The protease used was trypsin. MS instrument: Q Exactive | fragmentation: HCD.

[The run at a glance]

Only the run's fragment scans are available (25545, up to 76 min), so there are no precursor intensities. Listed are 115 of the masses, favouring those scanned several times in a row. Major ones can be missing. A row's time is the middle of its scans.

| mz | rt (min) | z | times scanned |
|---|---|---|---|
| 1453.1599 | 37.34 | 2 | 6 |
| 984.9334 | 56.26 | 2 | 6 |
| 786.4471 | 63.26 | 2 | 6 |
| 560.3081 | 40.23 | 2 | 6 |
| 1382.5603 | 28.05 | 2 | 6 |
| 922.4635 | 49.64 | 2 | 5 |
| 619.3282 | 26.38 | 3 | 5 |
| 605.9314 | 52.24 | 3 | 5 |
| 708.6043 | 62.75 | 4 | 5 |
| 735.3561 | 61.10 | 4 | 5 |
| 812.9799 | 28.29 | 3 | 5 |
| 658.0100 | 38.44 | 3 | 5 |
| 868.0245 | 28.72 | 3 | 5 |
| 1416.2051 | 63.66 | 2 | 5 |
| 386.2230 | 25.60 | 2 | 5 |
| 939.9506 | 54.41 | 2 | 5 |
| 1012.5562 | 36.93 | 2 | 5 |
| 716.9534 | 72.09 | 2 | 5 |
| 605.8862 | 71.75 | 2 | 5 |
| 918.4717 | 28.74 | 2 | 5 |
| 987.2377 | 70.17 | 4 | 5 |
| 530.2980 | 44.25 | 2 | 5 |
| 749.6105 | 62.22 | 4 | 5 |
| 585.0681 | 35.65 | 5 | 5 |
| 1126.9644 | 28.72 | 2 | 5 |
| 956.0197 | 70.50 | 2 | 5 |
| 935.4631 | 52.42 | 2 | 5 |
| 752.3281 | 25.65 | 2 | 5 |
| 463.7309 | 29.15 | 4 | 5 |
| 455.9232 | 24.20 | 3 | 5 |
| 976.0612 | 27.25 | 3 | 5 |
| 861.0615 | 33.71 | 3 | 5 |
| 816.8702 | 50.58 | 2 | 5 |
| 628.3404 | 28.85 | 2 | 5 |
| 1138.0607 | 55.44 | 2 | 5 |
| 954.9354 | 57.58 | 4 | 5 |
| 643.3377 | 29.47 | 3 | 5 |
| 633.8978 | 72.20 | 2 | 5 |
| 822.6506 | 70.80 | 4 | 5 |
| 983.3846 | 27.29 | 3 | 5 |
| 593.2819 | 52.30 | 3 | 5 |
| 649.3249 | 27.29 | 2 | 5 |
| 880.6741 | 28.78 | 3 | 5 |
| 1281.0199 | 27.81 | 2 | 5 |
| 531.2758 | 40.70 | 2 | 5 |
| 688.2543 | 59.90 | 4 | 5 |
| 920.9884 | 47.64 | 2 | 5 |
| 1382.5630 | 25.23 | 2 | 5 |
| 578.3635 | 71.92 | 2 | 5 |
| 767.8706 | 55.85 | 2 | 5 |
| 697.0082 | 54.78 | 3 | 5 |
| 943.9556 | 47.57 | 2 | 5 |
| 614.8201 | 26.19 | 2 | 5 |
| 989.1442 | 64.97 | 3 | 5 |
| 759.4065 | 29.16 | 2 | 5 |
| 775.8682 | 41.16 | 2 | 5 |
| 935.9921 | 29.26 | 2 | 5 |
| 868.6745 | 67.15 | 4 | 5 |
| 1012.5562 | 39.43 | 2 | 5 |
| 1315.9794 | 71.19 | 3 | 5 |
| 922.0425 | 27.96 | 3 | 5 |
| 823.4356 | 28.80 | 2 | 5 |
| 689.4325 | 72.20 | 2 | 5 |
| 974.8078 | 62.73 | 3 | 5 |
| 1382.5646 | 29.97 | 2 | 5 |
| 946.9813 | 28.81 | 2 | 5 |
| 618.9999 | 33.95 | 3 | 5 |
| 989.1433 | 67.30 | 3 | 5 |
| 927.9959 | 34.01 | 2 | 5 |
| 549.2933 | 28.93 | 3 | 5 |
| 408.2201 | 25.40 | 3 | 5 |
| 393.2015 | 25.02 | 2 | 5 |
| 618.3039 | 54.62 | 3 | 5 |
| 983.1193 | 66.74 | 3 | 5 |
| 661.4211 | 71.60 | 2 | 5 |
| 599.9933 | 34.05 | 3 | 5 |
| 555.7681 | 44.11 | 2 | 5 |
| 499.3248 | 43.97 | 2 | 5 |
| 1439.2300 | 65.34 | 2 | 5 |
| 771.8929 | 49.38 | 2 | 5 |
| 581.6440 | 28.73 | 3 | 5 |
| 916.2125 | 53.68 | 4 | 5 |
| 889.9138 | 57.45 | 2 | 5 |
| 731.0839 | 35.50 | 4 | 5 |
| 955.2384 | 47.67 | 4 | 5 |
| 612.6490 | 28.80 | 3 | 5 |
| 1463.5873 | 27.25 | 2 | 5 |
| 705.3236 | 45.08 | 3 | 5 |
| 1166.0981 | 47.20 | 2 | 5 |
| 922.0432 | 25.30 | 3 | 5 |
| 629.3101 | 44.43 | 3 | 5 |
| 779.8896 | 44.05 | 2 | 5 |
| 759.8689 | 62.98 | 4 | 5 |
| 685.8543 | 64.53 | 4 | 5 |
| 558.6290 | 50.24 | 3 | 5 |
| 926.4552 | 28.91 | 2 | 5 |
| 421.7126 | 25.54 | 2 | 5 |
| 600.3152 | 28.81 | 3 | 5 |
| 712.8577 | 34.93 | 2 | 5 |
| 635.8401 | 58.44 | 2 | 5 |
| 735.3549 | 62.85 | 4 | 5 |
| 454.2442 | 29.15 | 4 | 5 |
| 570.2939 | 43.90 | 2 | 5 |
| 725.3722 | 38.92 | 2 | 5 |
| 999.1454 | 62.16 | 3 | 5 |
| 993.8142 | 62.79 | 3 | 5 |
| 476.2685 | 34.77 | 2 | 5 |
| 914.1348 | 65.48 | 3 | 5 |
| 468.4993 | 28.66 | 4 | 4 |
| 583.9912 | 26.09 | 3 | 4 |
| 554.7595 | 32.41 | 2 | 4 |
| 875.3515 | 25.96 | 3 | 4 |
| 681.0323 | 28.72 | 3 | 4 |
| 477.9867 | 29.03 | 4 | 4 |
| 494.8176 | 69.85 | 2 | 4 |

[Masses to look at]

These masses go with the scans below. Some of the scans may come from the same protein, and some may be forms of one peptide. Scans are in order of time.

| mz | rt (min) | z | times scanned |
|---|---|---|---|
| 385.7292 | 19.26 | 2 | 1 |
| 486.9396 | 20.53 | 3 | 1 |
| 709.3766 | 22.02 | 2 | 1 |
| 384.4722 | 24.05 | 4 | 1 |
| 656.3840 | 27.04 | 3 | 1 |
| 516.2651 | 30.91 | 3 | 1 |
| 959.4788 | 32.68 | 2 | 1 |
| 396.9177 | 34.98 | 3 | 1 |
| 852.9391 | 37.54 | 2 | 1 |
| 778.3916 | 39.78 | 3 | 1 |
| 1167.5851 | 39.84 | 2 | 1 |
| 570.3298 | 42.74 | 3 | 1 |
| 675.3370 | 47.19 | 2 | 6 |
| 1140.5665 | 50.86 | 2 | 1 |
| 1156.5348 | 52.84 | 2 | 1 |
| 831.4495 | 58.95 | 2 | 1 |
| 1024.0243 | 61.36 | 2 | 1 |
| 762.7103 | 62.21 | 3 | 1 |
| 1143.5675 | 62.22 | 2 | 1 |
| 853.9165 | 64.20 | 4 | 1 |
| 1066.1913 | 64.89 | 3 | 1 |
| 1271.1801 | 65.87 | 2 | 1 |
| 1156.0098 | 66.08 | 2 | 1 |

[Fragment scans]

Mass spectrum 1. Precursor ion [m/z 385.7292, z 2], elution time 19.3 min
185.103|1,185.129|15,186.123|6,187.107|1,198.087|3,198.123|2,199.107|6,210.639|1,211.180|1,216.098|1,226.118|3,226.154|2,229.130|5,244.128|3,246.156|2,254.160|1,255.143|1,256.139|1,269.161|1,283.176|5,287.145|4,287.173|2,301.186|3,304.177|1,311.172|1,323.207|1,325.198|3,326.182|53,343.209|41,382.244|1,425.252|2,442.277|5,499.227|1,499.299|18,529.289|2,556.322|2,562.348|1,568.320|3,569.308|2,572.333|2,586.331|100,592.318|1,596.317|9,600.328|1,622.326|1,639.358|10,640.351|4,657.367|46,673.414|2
Peptide matches:
* LASGVPAR (0.99)
Peak annotations: 246.156: y2 | 343.209: y3 | 442.277: y4 | 499.299: y5 | 586.331: y6 | 657.367: y7 | 185.129: b2 | 229.130: y2-17 | 325.198: y3-18 | 326.182: y3-17 | 425.252: y4-17 | 568.320: y6-18 | 569.308: y6-17 | 639.358: y7-18 | 311.172: b4-18 | 198.087: internal ASG-18 | 216.098: internal ASG | 226.118: internal SGV-18 | 244.128: internal SGV

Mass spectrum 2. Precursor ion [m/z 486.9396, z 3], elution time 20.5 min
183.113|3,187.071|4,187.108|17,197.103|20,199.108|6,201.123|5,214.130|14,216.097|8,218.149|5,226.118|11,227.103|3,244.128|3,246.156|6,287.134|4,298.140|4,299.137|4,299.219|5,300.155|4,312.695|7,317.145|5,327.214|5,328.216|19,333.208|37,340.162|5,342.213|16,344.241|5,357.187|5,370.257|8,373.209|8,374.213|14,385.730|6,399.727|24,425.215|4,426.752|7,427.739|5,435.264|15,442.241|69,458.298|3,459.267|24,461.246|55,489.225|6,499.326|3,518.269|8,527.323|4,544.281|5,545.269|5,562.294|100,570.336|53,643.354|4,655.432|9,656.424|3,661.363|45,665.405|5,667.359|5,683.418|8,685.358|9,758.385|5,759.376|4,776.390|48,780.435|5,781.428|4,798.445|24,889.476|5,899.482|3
Peptide matches:
* GRIDKLDVTSQAR (0.99)
Peak annotations: 246.156: y2 | 374.213: y3 | 461.246: y4 | 562.294: y5 | 661.363: y6 | 776.390: y7 | 889.476: y8 | 214.130: b2 | 327.214: b3 | 442.241: b4 | 570.336: b5 | 683.418: b6 | 342.213: b6^2 | 798.445: b7 | 399.727: b7^2 | 357.187: y3-17 | 544.281: y5-18 | 545.269: y5-17 | 643.354: y6-18 | 758.385: y7-18 | 197.103: b2-17 | 425.215: b4-17 | 665.405: b6-18 | 333.208: b6-18^2 | 780.435: b7-18 | 299.219: a3 | 183.113: internal VT-18 | 201.123: internal VT | 216.097: internal SQ | 244.128: internal DK | 287.134: internal SQA | 299.137: internal TSQ-18 | 317.145: internal TSQ

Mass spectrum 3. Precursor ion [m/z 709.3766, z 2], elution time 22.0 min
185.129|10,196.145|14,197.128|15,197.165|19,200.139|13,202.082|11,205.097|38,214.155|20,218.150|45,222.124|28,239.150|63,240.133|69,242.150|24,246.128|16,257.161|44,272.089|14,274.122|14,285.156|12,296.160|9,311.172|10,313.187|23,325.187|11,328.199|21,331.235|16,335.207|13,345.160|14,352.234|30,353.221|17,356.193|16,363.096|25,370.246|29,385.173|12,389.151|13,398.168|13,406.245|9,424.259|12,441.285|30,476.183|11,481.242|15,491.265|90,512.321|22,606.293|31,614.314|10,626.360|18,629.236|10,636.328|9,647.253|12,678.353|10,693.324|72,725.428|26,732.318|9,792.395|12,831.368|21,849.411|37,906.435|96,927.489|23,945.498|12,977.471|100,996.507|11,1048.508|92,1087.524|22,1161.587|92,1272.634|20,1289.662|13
Peptide matches:
* KQLAAGGVSDC[+57.0215]LAK (0.99)
Peak annotations: 218.150: y2 | 331.235: y3 | 491.265: y4 | 606.293: y5 | 693.324: y6 | 792.395: y7 | 849.411: y8 | 906.435: y9 | 977.471: y10 | 1048.508: y11 | 1161.587: y12 | 1289.662: y13 | 257.161: b2 | 370.246: b3 | 441.285: b4 | 512.321: b5 | 626.360: b7 | 725.428: b8 | 927.489: b10 | 1087.524: b11 | 636.328: b13^2 | 200.139: y2-18 | 1272.634: y13-17 | 239.150: b2-18 | 240.133: b2-17 | 352.234: b3-18 | 353.221: b3-17 | 424.259: b4-17 | 185.129: internal LA | 214.155: internal QL-28 | 242.150: internal QL | 246.128: internal C[+57.0215]L-28 | 274.122: internal C[+57.0215]L | 285.156: internal AGGV | 313.187: internal QLA | 345.160: internal C[+57.0215]LA | 363.096: internal SDC[+57.0215] | 389.151: internal DC[+57.0215]L | 476.183: internal SDC[+57.0215]L

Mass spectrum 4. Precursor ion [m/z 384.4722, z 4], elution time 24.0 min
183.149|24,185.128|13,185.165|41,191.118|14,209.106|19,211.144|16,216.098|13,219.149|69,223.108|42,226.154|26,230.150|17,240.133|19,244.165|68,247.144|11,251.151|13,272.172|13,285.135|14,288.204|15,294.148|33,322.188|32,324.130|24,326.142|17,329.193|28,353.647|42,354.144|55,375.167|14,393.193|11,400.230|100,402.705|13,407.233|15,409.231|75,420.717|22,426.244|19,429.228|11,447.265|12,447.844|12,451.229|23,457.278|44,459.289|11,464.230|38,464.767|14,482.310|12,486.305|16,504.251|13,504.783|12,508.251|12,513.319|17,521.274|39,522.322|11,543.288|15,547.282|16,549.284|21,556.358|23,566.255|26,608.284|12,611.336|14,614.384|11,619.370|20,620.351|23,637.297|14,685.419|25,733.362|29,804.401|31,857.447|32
Peptide matches:
* VLTGGVDAHALEKPK (0.90)
Peak annotations: 244.165: y2 | 251.151: y4^2 | 614.384: y5 | 685.419: y6 | 447.265: y8^2 | 504.783: y9^2 | 611.336: y12^2 | 226.154: y2-18 | 185.165: a2

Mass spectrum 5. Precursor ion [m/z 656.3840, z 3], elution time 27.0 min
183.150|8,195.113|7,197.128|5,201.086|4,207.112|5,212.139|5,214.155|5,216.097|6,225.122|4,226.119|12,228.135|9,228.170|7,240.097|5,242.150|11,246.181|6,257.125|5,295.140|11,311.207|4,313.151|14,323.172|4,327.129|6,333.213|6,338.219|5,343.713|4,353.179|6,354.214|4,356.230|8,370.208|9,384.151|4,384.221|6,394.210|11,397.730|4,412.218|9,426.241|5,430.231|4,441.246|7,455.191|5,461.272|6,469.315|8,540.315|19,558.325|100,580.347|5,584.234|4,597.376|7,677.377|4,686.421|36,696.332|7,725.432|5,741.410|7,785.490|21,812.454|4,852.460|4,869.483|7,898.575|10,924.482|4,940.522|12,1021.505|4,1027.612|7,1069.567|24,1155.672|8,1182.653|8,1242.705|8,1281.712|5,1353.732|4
Peptide matches:
* KVQLQQSGAELVKPGASVK (0.99)
Peak annotations: 246.181: y2 | 333.213: y3 | 461.272: y5 | 558.325: y6 | 686.421: y7 | 343.713: y7^2 | 785.490: y8 | 898.575: y9 | 1027.612: y10 | 1155.672: y12 | 1242.705: y13 | 228.170: b2 | 356.230: b3 | 469.315: b4 | 597.376: b5 | 725.432: b6 | 812.454: b7 | 869.483: b8 | 940.522: b9 | 1069.567: b10 | 1182.653: b11 | 1281.712: b12 | 540.315: y6-18 | 1353.732: y14-17 | 677.377: y14-17^2 | 741.410: y15-17^2 | 338.219: b3-18 | 580.347: b5-17 | 354.214: b6-18^2 | 397.730: b7-18^2 | 852.460: b8-17 | 426.241: b8-18^2 | 201.086: internal AE | 214.155: internal QL-28 | 216.097: internal QS | 226.119: internal PGA | 228.135: internal VQ | 242.150: internal QL | 257.125: internal QQ | 313.151: internal PGAS | 370.208: internal QLQ | 412.218: internal PGASV

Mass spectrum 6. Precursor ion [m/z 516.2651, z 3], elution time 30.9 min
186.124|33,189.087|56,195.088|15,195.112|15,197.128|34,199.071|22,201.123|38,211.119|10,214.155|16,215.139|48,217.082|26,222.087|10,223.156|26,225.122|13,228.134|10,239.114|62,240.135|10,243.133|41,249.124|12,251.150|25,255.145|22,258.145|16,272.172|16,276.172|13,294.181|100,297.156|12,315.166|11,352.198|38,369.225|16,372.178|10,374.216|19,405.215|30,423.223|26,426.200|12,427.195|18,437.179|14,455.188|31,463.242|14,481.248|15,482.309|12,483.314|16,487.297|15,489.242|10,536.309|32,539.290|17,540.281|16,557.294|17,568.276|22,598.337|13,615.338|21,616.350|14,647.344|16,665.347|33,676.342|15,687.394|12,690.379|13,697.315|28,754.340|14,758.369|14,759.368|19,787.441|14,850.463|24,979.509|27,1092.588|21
Peptide matches:
* DTTHLEGKELEFK (0.99)
Peak annotations: 294.181: y2 | 423.223: y3 | 536.309: y4 | 665.347: y5 | 850.463: y7 | 979.509: y8 | 1092.588: y9 | 615.338: y10^2 | 217.082: b2 | 455.188: b4 | 568.276: b5 | 697.315: b6 | 754.340: b7 | 276.172: y2-18 | 405.215: y3-18 | 647.344: y5-18 | 481.248: y8-18^2 | 199.071: b2-18 | 437.179: b4-18 | 189.087: a2 | 427.195: a4 | 540.281: a5 | 297.156: internal EGK-18 | 315.166: internal EGK | 352.198: internal THL | 372.178: internal ELE

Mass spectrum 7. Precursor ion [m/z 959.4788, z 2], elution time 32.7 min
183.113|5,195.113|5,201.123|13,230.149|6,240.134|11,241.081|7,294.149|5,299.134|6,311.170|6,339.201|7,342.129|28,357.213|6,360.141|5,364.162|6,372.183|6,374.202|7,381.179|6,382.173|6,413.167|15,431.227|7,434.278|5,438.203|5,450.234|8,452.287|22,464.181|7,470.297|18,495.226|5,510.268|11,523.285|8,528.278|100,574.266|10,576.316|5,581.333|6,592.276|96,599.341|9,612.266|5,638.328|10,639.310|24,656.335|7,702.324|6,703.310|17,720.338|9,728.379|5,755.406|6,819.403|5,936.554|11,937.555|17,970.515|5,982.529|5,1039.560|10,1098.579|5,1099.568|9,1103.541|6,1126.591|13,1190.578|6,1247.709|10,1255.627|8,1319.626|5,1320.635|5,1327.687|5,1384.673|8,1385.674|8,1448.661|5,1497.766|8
Peptide matches:
* EVKLEESGGGLVQPGGSM[+15.9949]K (0.65)
* EVKIEESGGGLVQPGGSM[+15.9949]K (0.20)
Leucine and isoleucine cannot be told apart here.
Peak annotations (first sequence): 294.149: y2 | 381.179: y3 | 438.203: y4 | 495.226: y5 | 592.276: y6 | 720.338: y7 | 819.403: y8 | 1103.541: y12 | 1190.578: y13 | 1319.626: y14 | 1448.661: y15 | 357.213: b3 | 470.297: b4 | 599.341: b5 | 728.379: b6 | 1099.568: b11 | 230.149: y2-64 | 374.202: y4-64 | 431.227: y5-64 | 528.278: y6-64 | 574.266: y6-18 | 656.335: y7-64 | 702.324: y7-18 | 703.310: y7-17 | 755.406: y8-64 | 982.529: y11-64 | 1039.560: y12-64 | 1126.591: y13-64 | 1255.627: y14-64 | 1384.673: y15-64 | 339.201: b3-18 | 452.287: b4-18 | 581.333: b5-18 | 201.123: a2 | 299.134: internal PGGS | 1320.635: y14 iso1 | 1385.674: y15-64 iso1

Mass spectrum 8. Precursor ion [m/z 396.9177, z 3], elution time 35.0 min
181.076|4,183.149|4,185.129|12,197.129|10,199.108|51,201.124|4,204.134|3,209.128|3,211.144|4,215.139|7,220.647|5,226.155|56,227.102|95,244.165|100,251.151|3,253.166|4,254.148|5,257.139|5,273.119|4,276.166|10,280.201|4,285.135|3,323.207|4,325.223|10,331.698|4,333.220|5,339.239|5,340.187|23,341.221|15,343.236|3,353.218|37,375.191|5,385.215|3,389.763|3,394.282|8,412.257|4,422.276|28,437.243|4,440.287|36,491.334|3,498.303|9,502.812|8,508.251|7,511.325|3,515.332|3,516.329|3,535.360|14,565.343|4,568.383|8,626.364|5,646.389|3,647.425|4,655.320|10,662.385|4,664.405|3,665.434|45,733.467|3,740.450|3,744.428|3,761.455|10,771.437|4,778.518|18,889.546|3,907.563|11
Peptide matches:
* AIPELPKPVPK (0.99)
Peak annotations: 244.165: y2 | 343.236: y3 | 440.287: y4 | 220.647: y4^2 | 568.383: y5 | 665.434: y6 | 333.220: y6^2 | 778.518: y7 | 389.763: y7^2 | 907.563: y8 | 502.812: y9^2 | 185.129: b2 | 226.155: y2-18 | 325.223: y3-18 | 422.276: y4-18 | 889.546: y8-18 | 323.207: internal PKP | 339.239: internal LPK | 340.187: internal IPE | 437.243: internal PELP | 662.385: internal PELPKP

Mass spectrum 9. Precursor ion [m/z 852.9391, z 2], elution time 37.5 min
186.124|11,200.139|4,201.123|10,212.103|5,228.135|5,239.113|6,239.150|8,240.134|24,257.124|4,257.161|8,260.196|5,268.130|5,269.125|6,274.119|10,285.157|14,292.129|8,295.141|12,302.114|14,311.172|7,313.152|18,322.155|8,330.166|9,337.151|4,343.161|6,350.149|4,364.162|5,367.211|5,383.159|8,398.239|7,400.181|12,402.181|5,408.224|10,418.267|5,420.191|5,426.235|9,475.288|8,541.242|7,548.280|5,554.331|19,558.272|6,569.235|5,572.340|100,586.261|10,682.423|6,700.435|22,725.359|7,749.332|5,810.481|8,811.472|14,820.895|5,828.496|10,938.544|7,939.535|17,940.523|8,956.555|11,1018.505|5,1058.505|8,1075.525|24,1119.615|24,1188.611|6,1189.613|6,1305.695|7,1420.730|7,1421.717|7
Peptide matches:
* GNLDWYQQKPGGTIK (0.99)
Peak annotations: 260.196: y2 | 418.267: y4 | 475.288: y5 | 572.340: y6 | 700.435: y7 | 828.496: y8 | 956.555: y9 | 1119.615: y10 | 1305.695: y11 | 1420.730: y12 | 285.157: b3 | 400.181: b4 | 586.261: b5 | 749.332: b6 | 554.331: y6-18 | 682.423: y7-18 | 810.481: y8-18 | 811.472: y8-17 | 938.544: y9-18 | 939.535: y9-17 | 268.130: b3-17 | 383.159: b4-17 | 569.235: b5-17 | 558.272: b9-18^2 | 257.161: a3 | 200.139: internal NL-28 | 212.103: internal PGG | 228.135: internal NL | 257.124: internal QQ | 274.119: internal DW-28 | 292.129: internal YQ | 302.114: internal DW | 313.152: internal PGGT | 322.155: internal WY-28 | 343.161: internal NLD | 350.149: internal WY | 420.191: internal YQQ | 426.235: internal PGGTI | 548.280: internal YQQK

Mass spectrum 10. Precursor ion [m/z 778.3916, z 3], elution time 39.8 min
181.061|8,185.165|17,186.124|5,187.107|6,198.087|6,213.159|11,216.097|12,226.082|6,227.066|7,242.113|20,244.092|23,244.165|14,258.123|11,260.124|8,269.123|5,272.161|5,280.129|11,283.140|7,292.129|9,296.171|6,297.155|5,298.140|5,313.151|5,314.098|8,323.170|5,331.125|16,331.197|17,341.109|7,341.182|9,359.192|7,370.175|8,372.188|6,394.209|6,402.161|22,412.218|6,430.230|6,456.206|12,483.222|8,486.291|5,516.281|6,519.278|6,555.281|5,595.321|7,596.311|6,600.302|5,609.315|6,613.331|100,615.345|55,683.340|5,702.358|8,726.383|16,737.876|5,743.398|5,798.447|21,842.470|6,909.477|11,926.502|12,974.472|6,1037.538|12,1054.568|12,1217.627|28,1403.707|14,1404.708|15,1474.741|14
Peptide matches:
* ASQDVSTAVAWYQQK[+57.0215]PGQSPK (0.90)
Peak annotations: 244.165: y2 | 331.197: y3 | 516.281: y5 | 613.331: y6 | 798.447: y7 | 926.502: y8 | 1054.568: y9 | 1217.627: y10 | 609.315: y10^2 | 1403.707: y11 | 702.358: y11^2 | 1474.741: y12 | 737.876: y12^2 | 402.161: b4 | 595.321: y6-18 | 909.477: y8-17 | 1037.538: y9-17 | 519.278: y9-17^2 | 269.123: b3-18 | 483.222: b5-18 | 187.107: internal VS | 198.087: internal SQ-18 | 216.097: internal SQ | 242.113: internal STA-18 | 244.092: internal QD | 258.123: internal AW | 260.124: internal STA | 272.161: internal TAV | 283.140: internal PGQ | 292.129: internal YQ | 313.151: internal QSP | 331.125: internal SQD | 359.192: internal VSTA | 1404.708: y11 iso1

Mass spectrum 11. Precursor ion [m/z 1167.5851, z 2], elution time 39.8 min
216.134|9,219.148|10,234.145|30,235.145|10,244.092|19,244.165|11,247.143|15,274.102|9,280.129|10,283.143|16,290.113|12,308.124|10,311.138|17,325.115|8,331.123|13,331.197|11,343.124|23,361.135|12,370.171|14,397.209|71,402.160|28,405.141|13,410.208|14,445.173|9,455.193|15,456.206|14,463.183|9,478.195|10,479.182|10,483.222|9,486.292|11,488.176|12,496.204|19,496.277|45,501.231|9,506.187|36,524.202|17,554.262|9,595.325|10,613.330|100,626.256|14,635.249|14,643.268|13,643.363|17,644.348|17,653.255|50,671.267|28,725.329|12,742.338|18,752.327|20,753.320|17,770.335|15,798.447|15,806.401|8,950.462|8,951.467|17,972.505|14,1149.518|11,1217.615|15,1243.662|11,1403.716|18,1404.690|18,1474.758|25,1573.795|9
Peptide matches:
* ASQDVSTAVAWYQQK[+58.0055]PGQSPK (0.35)
* anything else (0.65)
Peak annotations: 244.165: y2 | 331.197: y3 | 613.330: y6 | 1404.690: y11 | 402.160: b4 | 501.231: b5 | 595.325: y6-18 | 483.222: b5-18 | 742.338: b8-18

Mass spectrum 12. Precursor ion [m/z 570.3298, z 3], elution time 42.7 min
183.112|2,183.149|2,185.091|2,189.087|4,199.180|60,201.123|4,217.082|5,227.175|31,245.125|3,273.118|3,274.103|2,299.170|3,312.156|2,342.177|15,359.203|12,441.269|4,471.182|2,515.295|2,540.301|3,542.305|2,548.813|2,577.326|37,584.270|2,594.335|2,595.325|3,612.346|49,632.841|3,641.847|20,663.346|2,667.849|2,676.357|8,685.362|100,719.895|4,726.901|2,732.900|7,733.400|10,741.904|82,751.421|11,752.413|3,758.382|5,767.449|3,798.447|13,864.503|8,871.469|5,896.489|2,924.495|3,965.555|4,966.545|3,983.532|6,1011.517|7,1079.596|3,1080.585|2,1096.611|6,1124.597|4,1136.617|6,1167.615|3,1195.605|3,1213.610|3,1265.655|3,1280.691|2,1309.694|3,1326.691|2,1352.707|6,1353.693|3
Peptide matches:
* LLISEGNTLRPGVPSR (0.99)
Peak annotations: 359.203: y3 | 515.295: y5 | 612.346: y6 | 441.269: y8^2 | 1096.611: y10 | 548.813: y10^2 | 577.326: y11^2 | 641.847: y12^2 | 685.362: y13^2 | 741.904: y14^2 | 798.447: y15^2 | 227.175: b2 | 245.125: y2-17 | 342.177: y3-17 | 594.335: y6-18 | 595.325: y6-17 | 751.421: y7-17 | 864.503: y8-17 | 965.555: y9-17 | 1079.596: y10-17 | 540.301: y10-17^2 | 1136.617: y11-17 | 1265.655: y12-17 | 632.841: y12-18^2 | 676.357: y13-18^2 | 732.900: y14-18^2 | 924.495: b9-17 | 199.180: a2 | 183.112: internal IS-18 | 185.091: internal PS | 189.087: internal SE-28 | 201.123: internal IS | 217.082: internal SE | 273.118: internal GNT | 274.103: internal SEG | 733.400: y14-18^2 iso1

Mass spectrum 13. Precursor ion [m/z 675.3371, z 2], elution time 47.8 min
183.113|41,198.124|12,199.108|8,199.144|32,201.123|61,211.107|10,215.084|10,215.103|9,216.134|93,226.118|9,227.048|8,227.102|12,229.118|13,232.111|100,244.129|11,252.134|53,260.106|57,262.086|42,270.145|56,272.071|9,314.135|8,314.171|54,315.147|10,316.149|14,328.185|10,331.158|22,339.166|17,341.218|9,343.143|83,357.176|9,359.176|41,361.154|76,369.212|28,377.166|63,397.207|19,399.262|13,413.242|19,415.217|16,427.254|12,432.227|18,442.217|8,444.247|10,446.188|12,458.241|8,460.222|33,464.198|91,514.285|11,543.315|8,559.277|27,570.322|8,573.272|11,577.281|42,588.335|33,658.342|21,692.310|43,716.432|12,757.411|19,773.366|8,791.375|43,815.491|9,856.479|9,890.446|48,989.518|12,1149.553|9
Peptide matches:
* VTC[+57.0215]VVVDISKDD (0.99)
Peak annotations: 377.166: y3 | 464.198: y4 | 577.281: y5 | 692.310: y6 | 791.375: y7 | 890.446: y8 | 989.518: y9 | 1149.553: y10 | 201.123: b2 | 361.154: b3 | 460.222: b4 | 446.188: y4-18 | 559.277: y5-18 | 773.366: y7-18 | 183.113: b2-18 | 343.143: b3-18 | 432.227: a4 | 198.124: internal SK-18 | 199.144: internal VV | 215.103: internal VD | 216.134: internal SK | 229.118: internal DI | 232.111: internal C[+57.0215]V-28 | 244.129: internal KD | 260.106: internal C[+57.0215]V | 262.086: internal TC[+57.0215] | 314.171: internal VVD | 316.149: internal DIS | 328.185: internal VDI | 359.176: internal C[+57.0215]VV | 413.242: internal VVVD | 415.217: internal VDIS | 427.254: internal VVDI | 444.247: internal DISK | 458.241: internal C[+57.0215]VVV

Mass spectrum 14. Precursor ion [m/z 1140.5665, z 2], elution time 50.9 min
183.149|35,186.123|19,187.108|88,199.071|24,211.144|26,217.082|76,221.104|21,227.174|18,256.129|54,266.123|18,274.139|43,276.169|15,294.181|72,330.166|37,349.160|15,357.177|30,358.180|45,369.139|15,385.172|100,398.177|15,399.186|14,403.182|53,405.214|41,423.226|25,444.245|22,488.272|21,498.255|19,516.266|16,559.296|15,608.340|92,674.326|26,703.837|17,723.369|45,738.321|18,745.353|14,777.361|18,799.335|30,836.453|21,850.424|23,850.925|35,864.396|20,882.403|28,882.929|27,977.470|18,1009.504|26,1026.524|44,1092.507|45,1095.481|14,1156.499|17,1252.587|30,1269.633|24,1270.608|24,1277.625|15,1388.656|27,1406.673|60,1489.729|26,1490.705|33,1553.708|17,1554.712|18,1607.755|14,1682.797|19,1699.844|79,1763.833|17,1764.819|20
Peptide matches:
* SVSELPIMHQDWLNGKEFK + a sodium ion in place of a proton (+21.982 Da) (site open) (0.40)
* anything else (0.60)
Peak annotations: 294.181: y2 | 423.226: y3 | 608.340: y5 | 1554.712: y12 | 882.929: y14^2 | 187.108: b2 | 274.139: b3 | 403.182: b4 | 516.266: b5 | 276.169: y2-18 | 405.214: y3-18 | 256.129: b3-18 | 385.172: b4-18 | 498.255: b5-18 | 488.272: a5 | 330.166: internal SEL

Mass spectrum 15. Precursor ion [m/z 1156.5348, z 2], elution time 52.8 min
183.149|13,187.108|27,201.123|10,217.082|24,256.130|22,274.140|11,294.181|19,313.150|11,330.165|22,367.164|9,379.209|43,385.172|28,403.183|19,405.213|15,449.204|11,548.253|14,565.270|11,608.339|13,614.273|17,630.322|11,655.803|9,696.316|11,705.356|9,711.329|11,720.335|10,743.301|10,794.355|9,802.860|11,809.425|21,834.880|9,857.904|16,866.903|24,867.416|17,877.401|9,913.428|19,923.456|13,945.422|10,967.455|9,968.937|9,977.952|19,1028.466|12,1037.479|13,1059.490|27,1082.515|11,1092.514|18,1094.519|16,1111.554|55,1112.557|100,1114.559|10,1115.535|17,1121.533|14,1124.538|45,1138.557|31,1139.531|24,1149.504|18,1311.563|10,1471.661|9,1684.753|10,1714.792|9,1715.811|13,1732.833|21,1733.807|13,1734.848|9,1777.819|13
Peptide matches: no reliable match

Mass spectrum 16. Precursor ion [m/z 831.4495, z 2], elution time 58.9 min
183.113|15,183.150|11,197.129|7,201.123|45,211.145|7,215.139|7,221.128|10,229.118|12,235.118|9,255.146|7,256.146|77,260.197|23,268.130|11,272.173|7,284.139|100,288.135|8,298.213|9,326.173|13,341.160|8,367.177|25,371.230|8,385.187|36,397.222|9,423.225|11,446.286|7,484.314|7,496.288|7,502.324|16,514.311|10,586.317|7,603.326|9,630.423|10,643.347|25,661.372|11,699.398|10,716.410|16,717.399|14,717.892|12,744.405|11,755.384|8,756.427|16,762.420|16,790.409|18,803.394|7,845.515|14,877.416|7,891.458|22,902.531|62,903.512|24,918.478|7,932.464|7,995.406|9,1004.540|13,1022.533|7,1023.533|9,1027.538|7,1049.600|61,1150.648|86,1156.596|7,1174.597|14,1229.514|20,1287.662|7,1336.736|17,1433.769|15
Peptide matches:
* EVPWTFGGGTKLEIK (0.99)
Peak annotations: 260.197: y2 | 502.324: y4 | 630.423: y5 | 845.515: y8 | 902.531: y9 | 1049.600: y10 | 1150.648: y11 | 1336.736: y12 | 1433.769: y13 | 717.399: y13^2 | 229.118: b2 | 326.173: b3 | 371.230: y3-18 | 484.314: y4-18 | 201.123: a2 | 367.177: internal PWT-18 | 385.187: internal PWT

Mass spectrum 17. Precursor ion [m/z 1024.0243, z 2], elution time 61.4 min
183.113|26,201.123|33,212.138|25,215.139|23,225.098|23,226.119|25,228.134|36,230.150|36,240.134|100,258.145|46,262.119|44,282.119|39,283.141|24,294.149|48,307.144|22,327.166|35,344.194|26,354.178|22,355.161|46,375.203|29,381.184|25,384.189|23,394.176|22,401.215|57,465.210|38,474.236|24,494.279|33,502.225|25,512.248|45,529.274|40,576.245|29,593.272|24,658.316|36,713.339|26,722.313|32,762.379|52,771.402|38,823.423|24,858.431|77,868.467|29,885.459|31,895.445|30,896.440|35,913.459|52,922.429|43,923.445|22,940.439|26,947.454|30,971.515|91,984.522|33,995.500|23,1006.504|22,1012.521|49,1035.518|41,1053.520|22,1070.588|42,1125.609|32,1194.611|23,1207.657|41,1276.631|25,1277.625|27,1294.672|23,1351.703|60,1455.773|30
Peptide matches:
* GSIFNLGSHVLSLEQGNM[+15.9949]K (0.99)
Peak annotations: 294.149: y2 | 465.210: y4 | 593.272: y5 | 722.313: y6 | 922.429: y8 | 1035.518: y9 | 895.445: y16^2 | 995.500: y18^2 | 258.145: b3 | 913.459: b9 | 1012.521: b10 | 1125.609: b11 | 344.194: y3-64 | 401.215: y4-64 | 529.274: y5-64 | 576.245: y5-17 | 658.316: y6-64 | 771.402: y7-64 | 858.431: y8-64 | 971.515: y9-64 | 1070.588: y10-64 | 1294.672: y12-64 | 1351.703: y13-64 | 240.134: b3-18 | 502.225: b5-17 | 1194.611: b12-18 | 230.150: a3 | 885.459: a9 | 984.522: a10 | 282.119: internal GSH | 375.203: internal IFN

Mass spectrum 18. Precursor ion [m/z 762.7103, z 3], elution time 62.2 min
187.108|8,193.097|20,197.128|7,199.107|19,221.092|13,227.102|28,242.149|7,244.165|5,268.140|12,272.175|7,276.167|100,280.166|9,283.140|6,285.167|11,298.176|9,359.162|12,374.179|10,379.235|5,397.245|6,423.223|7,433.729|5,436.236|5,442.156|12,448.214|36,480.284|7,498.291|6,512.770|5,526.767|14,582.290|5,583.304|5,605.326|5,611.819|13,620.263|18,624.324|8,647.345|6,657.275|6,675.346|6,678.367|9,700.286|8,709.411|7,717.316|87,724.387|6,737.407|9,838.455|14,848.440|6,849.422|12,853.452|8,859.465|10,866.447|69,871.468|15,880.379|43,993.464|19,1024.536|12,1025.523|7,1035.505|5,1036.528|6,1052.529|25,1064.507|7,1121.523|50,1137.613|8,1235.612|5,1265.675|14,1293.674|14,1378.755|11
Peptide matches:
* QRPGQGLEWIGAIYPGDGDTR (0.90)
Peak annotations: 276.167: y2 | 448.214: y4 | 620.263: y6 | 717.316: y7 | 359.162: y7^2 | 880.379: y8 | 993.464: y9 | 1064.507: y10 | 1121.523: y11 | 285.167: b2 | 624.324: b6 | 737.407: b7 | 866.447: b8 | 433.729: b8^2 | 1052.529: b9 | 526.767: b9^2 | 583.304: b10^2 | 611.819: b11^2 | 1293.674: b12 | 647.345: b12^2 | 700.286: y7-17 | 268.140: b2-17 | 848.440: b8-18 | 849.422: b8-17 | 1035.505: b9-17 | 853.452: b16-18^2 | 709.411: a7 | 838.455: a8 | 1024.536: a9 | 1265.675: a12 | 242.149: internal IGA | 283.140: internal PGQ | 442.156: internal PGDGD | 582.290: internal PGQGLE

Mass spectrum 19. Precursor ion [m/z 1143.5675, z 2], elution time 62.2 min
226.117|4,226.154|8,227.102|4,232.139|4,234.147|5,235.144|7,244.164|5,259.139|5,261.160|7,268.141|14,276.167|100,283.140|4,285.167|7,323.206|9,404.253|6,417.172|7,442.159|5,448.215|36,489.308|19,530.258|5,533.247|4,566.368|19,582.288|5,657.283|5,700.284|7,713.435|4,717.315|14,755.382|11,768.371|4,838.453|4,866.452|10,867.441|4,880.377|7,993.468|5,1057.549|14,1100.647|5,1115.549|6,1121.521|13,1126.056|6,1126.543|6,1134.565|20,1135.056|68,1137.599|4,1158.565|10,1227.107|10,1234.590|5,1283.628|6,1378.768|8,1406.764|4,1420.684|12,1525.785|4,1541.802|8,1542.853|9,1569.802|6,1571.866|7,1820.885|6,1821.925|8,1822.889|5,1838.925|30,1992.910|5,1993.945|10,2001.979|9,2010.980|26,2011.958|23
Same neutral mass as scan 18, at another charge and at about the same time. Shared peaks include that scan's b2, b8, y2, y4, y7, y8, y9 and y11.
Peptide matches:
* QRPGQGLEWIGAIYPGDGDTR (0.90)
Peak annotations: 276.167: y2 | 448.215: y4 | 717.315: y7 | 880.377: y8 | 993.468: y9 | 1121.521: y11 | 1234.590: y12 | 1420.684: y13 | 2001.979: y19 | 285.167: b2 | 866.452: b8 | 1406.764: b13 | 1569.802: b14 | 1838.925: b17 | 2010.980: b19 | 259.139: y2-17 | 700.284: y7-17 | 268.141: b2-17 | 1820.885: b17-18 | 1821.925: b17-17 | 1993.945: b19-17 | 838.453: a8 | 1378.768: a13 | 1134.565: precursor-18^2 | 1135.056: precursor-17^2 | 283.140: internal PGQ | 442.159: internal PGDGD | 582.288: internal PGQGLE

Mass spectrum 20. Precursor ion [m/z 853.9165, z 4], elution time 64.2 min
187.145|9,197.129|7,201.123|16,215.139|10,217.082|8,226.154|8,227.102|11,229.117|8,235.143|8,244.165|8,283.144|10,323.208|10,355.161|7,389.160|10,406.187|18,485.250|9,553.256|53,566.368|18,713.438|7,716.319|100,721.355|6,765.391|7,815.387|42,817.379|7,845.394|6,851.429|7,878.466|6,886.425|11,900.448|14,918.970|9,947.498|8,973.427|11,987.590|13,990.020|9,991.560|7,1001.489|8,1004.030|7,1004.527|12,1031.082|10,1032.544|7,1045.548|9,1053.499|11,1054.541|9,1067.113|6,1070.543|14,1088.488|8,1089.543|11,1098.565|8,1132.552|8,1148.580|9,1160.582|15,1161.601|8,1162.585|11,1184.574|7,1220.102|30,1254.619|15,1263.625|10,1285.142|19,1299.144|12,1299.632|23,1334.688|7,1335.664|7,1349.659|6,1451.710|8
Peptide matches: no confident match

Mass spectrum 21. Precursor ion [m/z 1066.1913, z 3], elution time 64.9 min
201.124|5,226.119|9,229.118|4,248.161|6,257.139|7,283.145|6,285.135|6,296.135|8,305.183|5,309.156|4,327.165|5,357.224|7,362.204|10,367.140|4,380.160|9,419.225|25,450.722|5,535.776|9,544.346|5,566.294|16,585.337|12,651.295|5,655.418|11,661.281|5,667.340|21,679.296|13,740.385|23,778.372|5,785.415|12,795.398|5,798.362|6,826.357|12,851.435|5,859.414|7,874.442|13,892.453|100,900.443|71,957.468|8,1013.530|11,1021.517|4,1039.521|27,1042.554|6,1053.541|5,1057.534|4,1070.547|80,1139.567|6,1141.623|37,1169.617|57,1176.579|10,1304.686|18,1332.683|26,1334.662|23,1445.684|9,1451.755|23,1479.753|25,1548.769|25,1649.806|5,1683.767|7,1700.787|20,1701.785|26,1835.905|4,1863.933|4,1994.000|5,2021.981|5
Peptide matches:
* ISRVEAEDLGVYFC[+57.0215]SQSTH[+57.0215]VPPTFGGGTK (0.65)
* anything else (0.35)
Peak annotations: 248.161: y2 | 305.183: y3 | 362.204: y4 | 419.225: y5 | 566.294: y6 | 667.340: y7 | 201.124: b2 | 357.224: b3 | 585.337: b5 | 785.415: b7 | 900.443: b8 | 450.722: b8^2 | 1013.530: b9 | 1070.547: b10 | 535.776: b10^2 | 1169.617: b11 | 1332.683: b12 | 1479.753: b13 | 740.385: b13^2 | 1700.787: y16-17 | 1042.554: a10 | 1141.623: a11 | 1304.686: a12 | 1451.755: a13 | 229.118: internal VE | 296.135: internal TH[+57.0215] | 1701.785: y16-17 iso1

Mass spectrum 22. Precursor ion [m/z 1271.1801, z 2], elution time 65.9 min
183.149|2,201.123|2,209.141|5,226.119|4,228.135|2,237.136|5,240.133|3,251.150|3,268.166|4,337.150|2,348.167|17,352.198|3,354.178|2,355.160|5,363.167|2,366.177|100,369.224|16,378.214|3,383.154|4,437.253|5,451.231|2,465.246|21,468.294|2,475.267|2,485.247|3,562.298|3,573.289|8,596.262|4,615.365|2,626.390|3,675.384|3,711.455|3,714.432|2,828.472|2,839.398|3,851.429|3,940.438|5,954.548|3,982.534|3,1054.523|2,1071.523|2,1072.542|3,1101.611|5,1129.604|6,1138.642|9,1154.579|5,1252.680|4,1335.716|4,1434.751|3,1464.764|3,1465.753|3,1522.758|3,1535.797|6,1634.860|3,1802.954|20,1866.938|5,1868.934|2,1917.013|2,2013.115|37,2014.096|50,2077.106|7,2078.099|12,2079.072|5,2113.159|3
Peptide matches:
* DLHVPIPAVAEM[+15.9949]NPNVNVFVPPR (0.90)
Peak annotations: 369.224: y3 | 468.294: y4 | 615.365: y5 | 714.432: y6 | 828.472: y7 | 1138.642: y10 | 1252.680: y11 | 1866.938: y17 | 2077.106: y19 | 366.177: b3 | 465.246: b4 | 562.298: b5 | 675.384: b6 | 352.198: y3-17 | 1335.716: y12-64 | 1464.764: y13-64 | 1535.797: y14-64 | 1634.860: y15-64 | 1802.954: y17-64 | 348.167: b3-18 | 201.123: a2 | 437.253: a4 | 209.141: internal HV-28 | 237.136: internal HV | 251.150: internal LH | 268.166: internal PAV | 2078.099: y19 iso1

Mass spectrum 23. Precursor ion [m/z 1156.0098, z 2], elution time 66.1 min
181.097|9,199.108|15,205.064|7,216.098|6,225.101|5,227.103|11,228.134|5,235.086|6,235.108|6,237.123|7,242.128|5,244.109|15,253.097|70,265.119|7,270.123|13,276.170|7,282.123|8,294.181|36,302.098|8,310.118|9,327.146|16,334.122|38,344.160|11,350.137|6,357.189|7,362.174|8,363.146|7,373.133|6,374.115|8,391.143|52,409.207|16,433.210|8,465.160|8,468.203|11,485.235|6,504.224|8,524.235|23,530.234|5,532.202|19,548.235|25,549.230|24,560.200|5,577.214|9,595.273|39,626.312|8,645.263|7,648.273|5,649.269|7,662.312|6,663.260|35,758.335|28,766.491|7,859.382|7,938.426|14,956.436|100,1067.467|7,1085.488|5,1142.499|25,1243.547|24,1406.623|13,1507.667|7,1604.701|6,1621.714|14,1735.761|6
Peptide matches:
* WM[+15.9949]GWINTYTGEPTYADDFK (0.99)
Peak annotations: 294.181: y2 | 409.207: y3 | 524.235: y4 | 595.273: y5 | 758.335: y6 | 859.382: y7 | 956.436: y8 | 1085.488: y9 | 1142.499: y10 | 1243.547: y11 | 1406.623: y12 | 1507.667: y13 | 1621.714: y14 | 334.122: b2 | 391.143: b3 | 276.170: y2-18 | 938.426: y8-18 | 1067.467: y9-18 | 270.123: b2-64 | 327.146: b3-64 | 373.133: b3-18 | 626.312: b5-64 | 363.146: a3 | 181.097: internal PT-18 | 199.108: internal PT | 205.064: internal M[+15.9949]G | 216.098: internal NT | 227.103: internal EP | 228.134: internal IN | 235.108: internal YA | 237.123: internal TY-28 | 244.109: internal GW | 265.119: internal TY | 302.098: internal ADD | 344.160: internal PTY-18 | 350.137: internal YAD | 357.189: internal GWI | 362.174: internal PTY | 433.210: internal PTYA | 465.160: internal YADD | 504.224: internal M[+15.9949]GWI | 548.235: internal PTYAD | 663.260: internal PTYADD

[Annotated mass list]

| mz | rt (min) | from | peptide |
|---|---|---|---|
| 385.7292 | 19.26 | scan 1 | LASGVPAR |
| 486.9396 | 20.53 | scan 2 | GRIDKLDVTSQAR |
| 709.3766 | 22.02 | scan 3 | KQLAAGGVSDC[+57.0215]LAK |
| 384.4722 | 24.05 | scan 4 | VLTGGVDAHALEKPK |
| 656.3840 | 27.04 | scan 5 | KVQLQQSGAELVKPGASVK |
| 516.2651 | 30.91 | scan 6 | DTTHLEGKELEFK |
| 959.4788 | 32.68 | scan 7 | EVKLEESGGGLVQPGGSM[+15.9949]K (I or L uncertain) |
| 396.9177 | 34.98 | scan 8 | AIPELPKPVPK |
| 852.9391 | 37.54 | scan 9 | GNLDWYQQKPGGTIK |
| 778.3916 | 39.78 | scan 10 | ASQDVSTAVAWYQQK[+57.0215]PGQSPK |
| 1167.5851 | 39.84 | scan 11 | ASQDVSTAVAWYQQK[+58.0055]PGQSPK (only a guess) |
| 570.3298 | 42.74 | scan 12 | LLISEGNTLRPGVPSR |
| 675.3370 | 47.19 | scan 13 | VTC[+57.0215]VVVDISKDD |
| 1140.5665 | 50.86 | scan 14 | SVSELPIMHQDWLNGKEFK + a sodium ion in place of a proton (+21.982 Da) (site open) (only a guess) |
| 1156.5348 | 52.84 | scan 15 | not assigned |
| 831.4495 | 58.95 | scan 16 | EVPWTFGGGTKLEIK |
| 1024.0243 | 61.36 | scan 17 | GSIFNLGSHVLSLEQGNM[+15.9949]K |
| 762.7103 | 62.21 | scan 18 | QRPGQGLEWIGAIYPGDGDTR |
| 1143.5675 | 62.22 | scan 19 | QRPGQGLEWIGAIYPGDGDTR |
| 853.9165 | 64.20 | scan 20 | not assigned |
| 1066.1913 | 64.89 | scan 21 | ISRVEAEDLGVYFC[+57.0215]SQSTH[+57.0215]VPPTFGGGTK (uncertain) |
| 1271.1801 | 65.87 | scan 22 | DLHVPIPAVAEM[+15.9949]NPNVNVFVPPR |
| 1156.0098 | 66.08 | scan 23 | WM[+15.9949]GWINTYTGEPTYADDFK |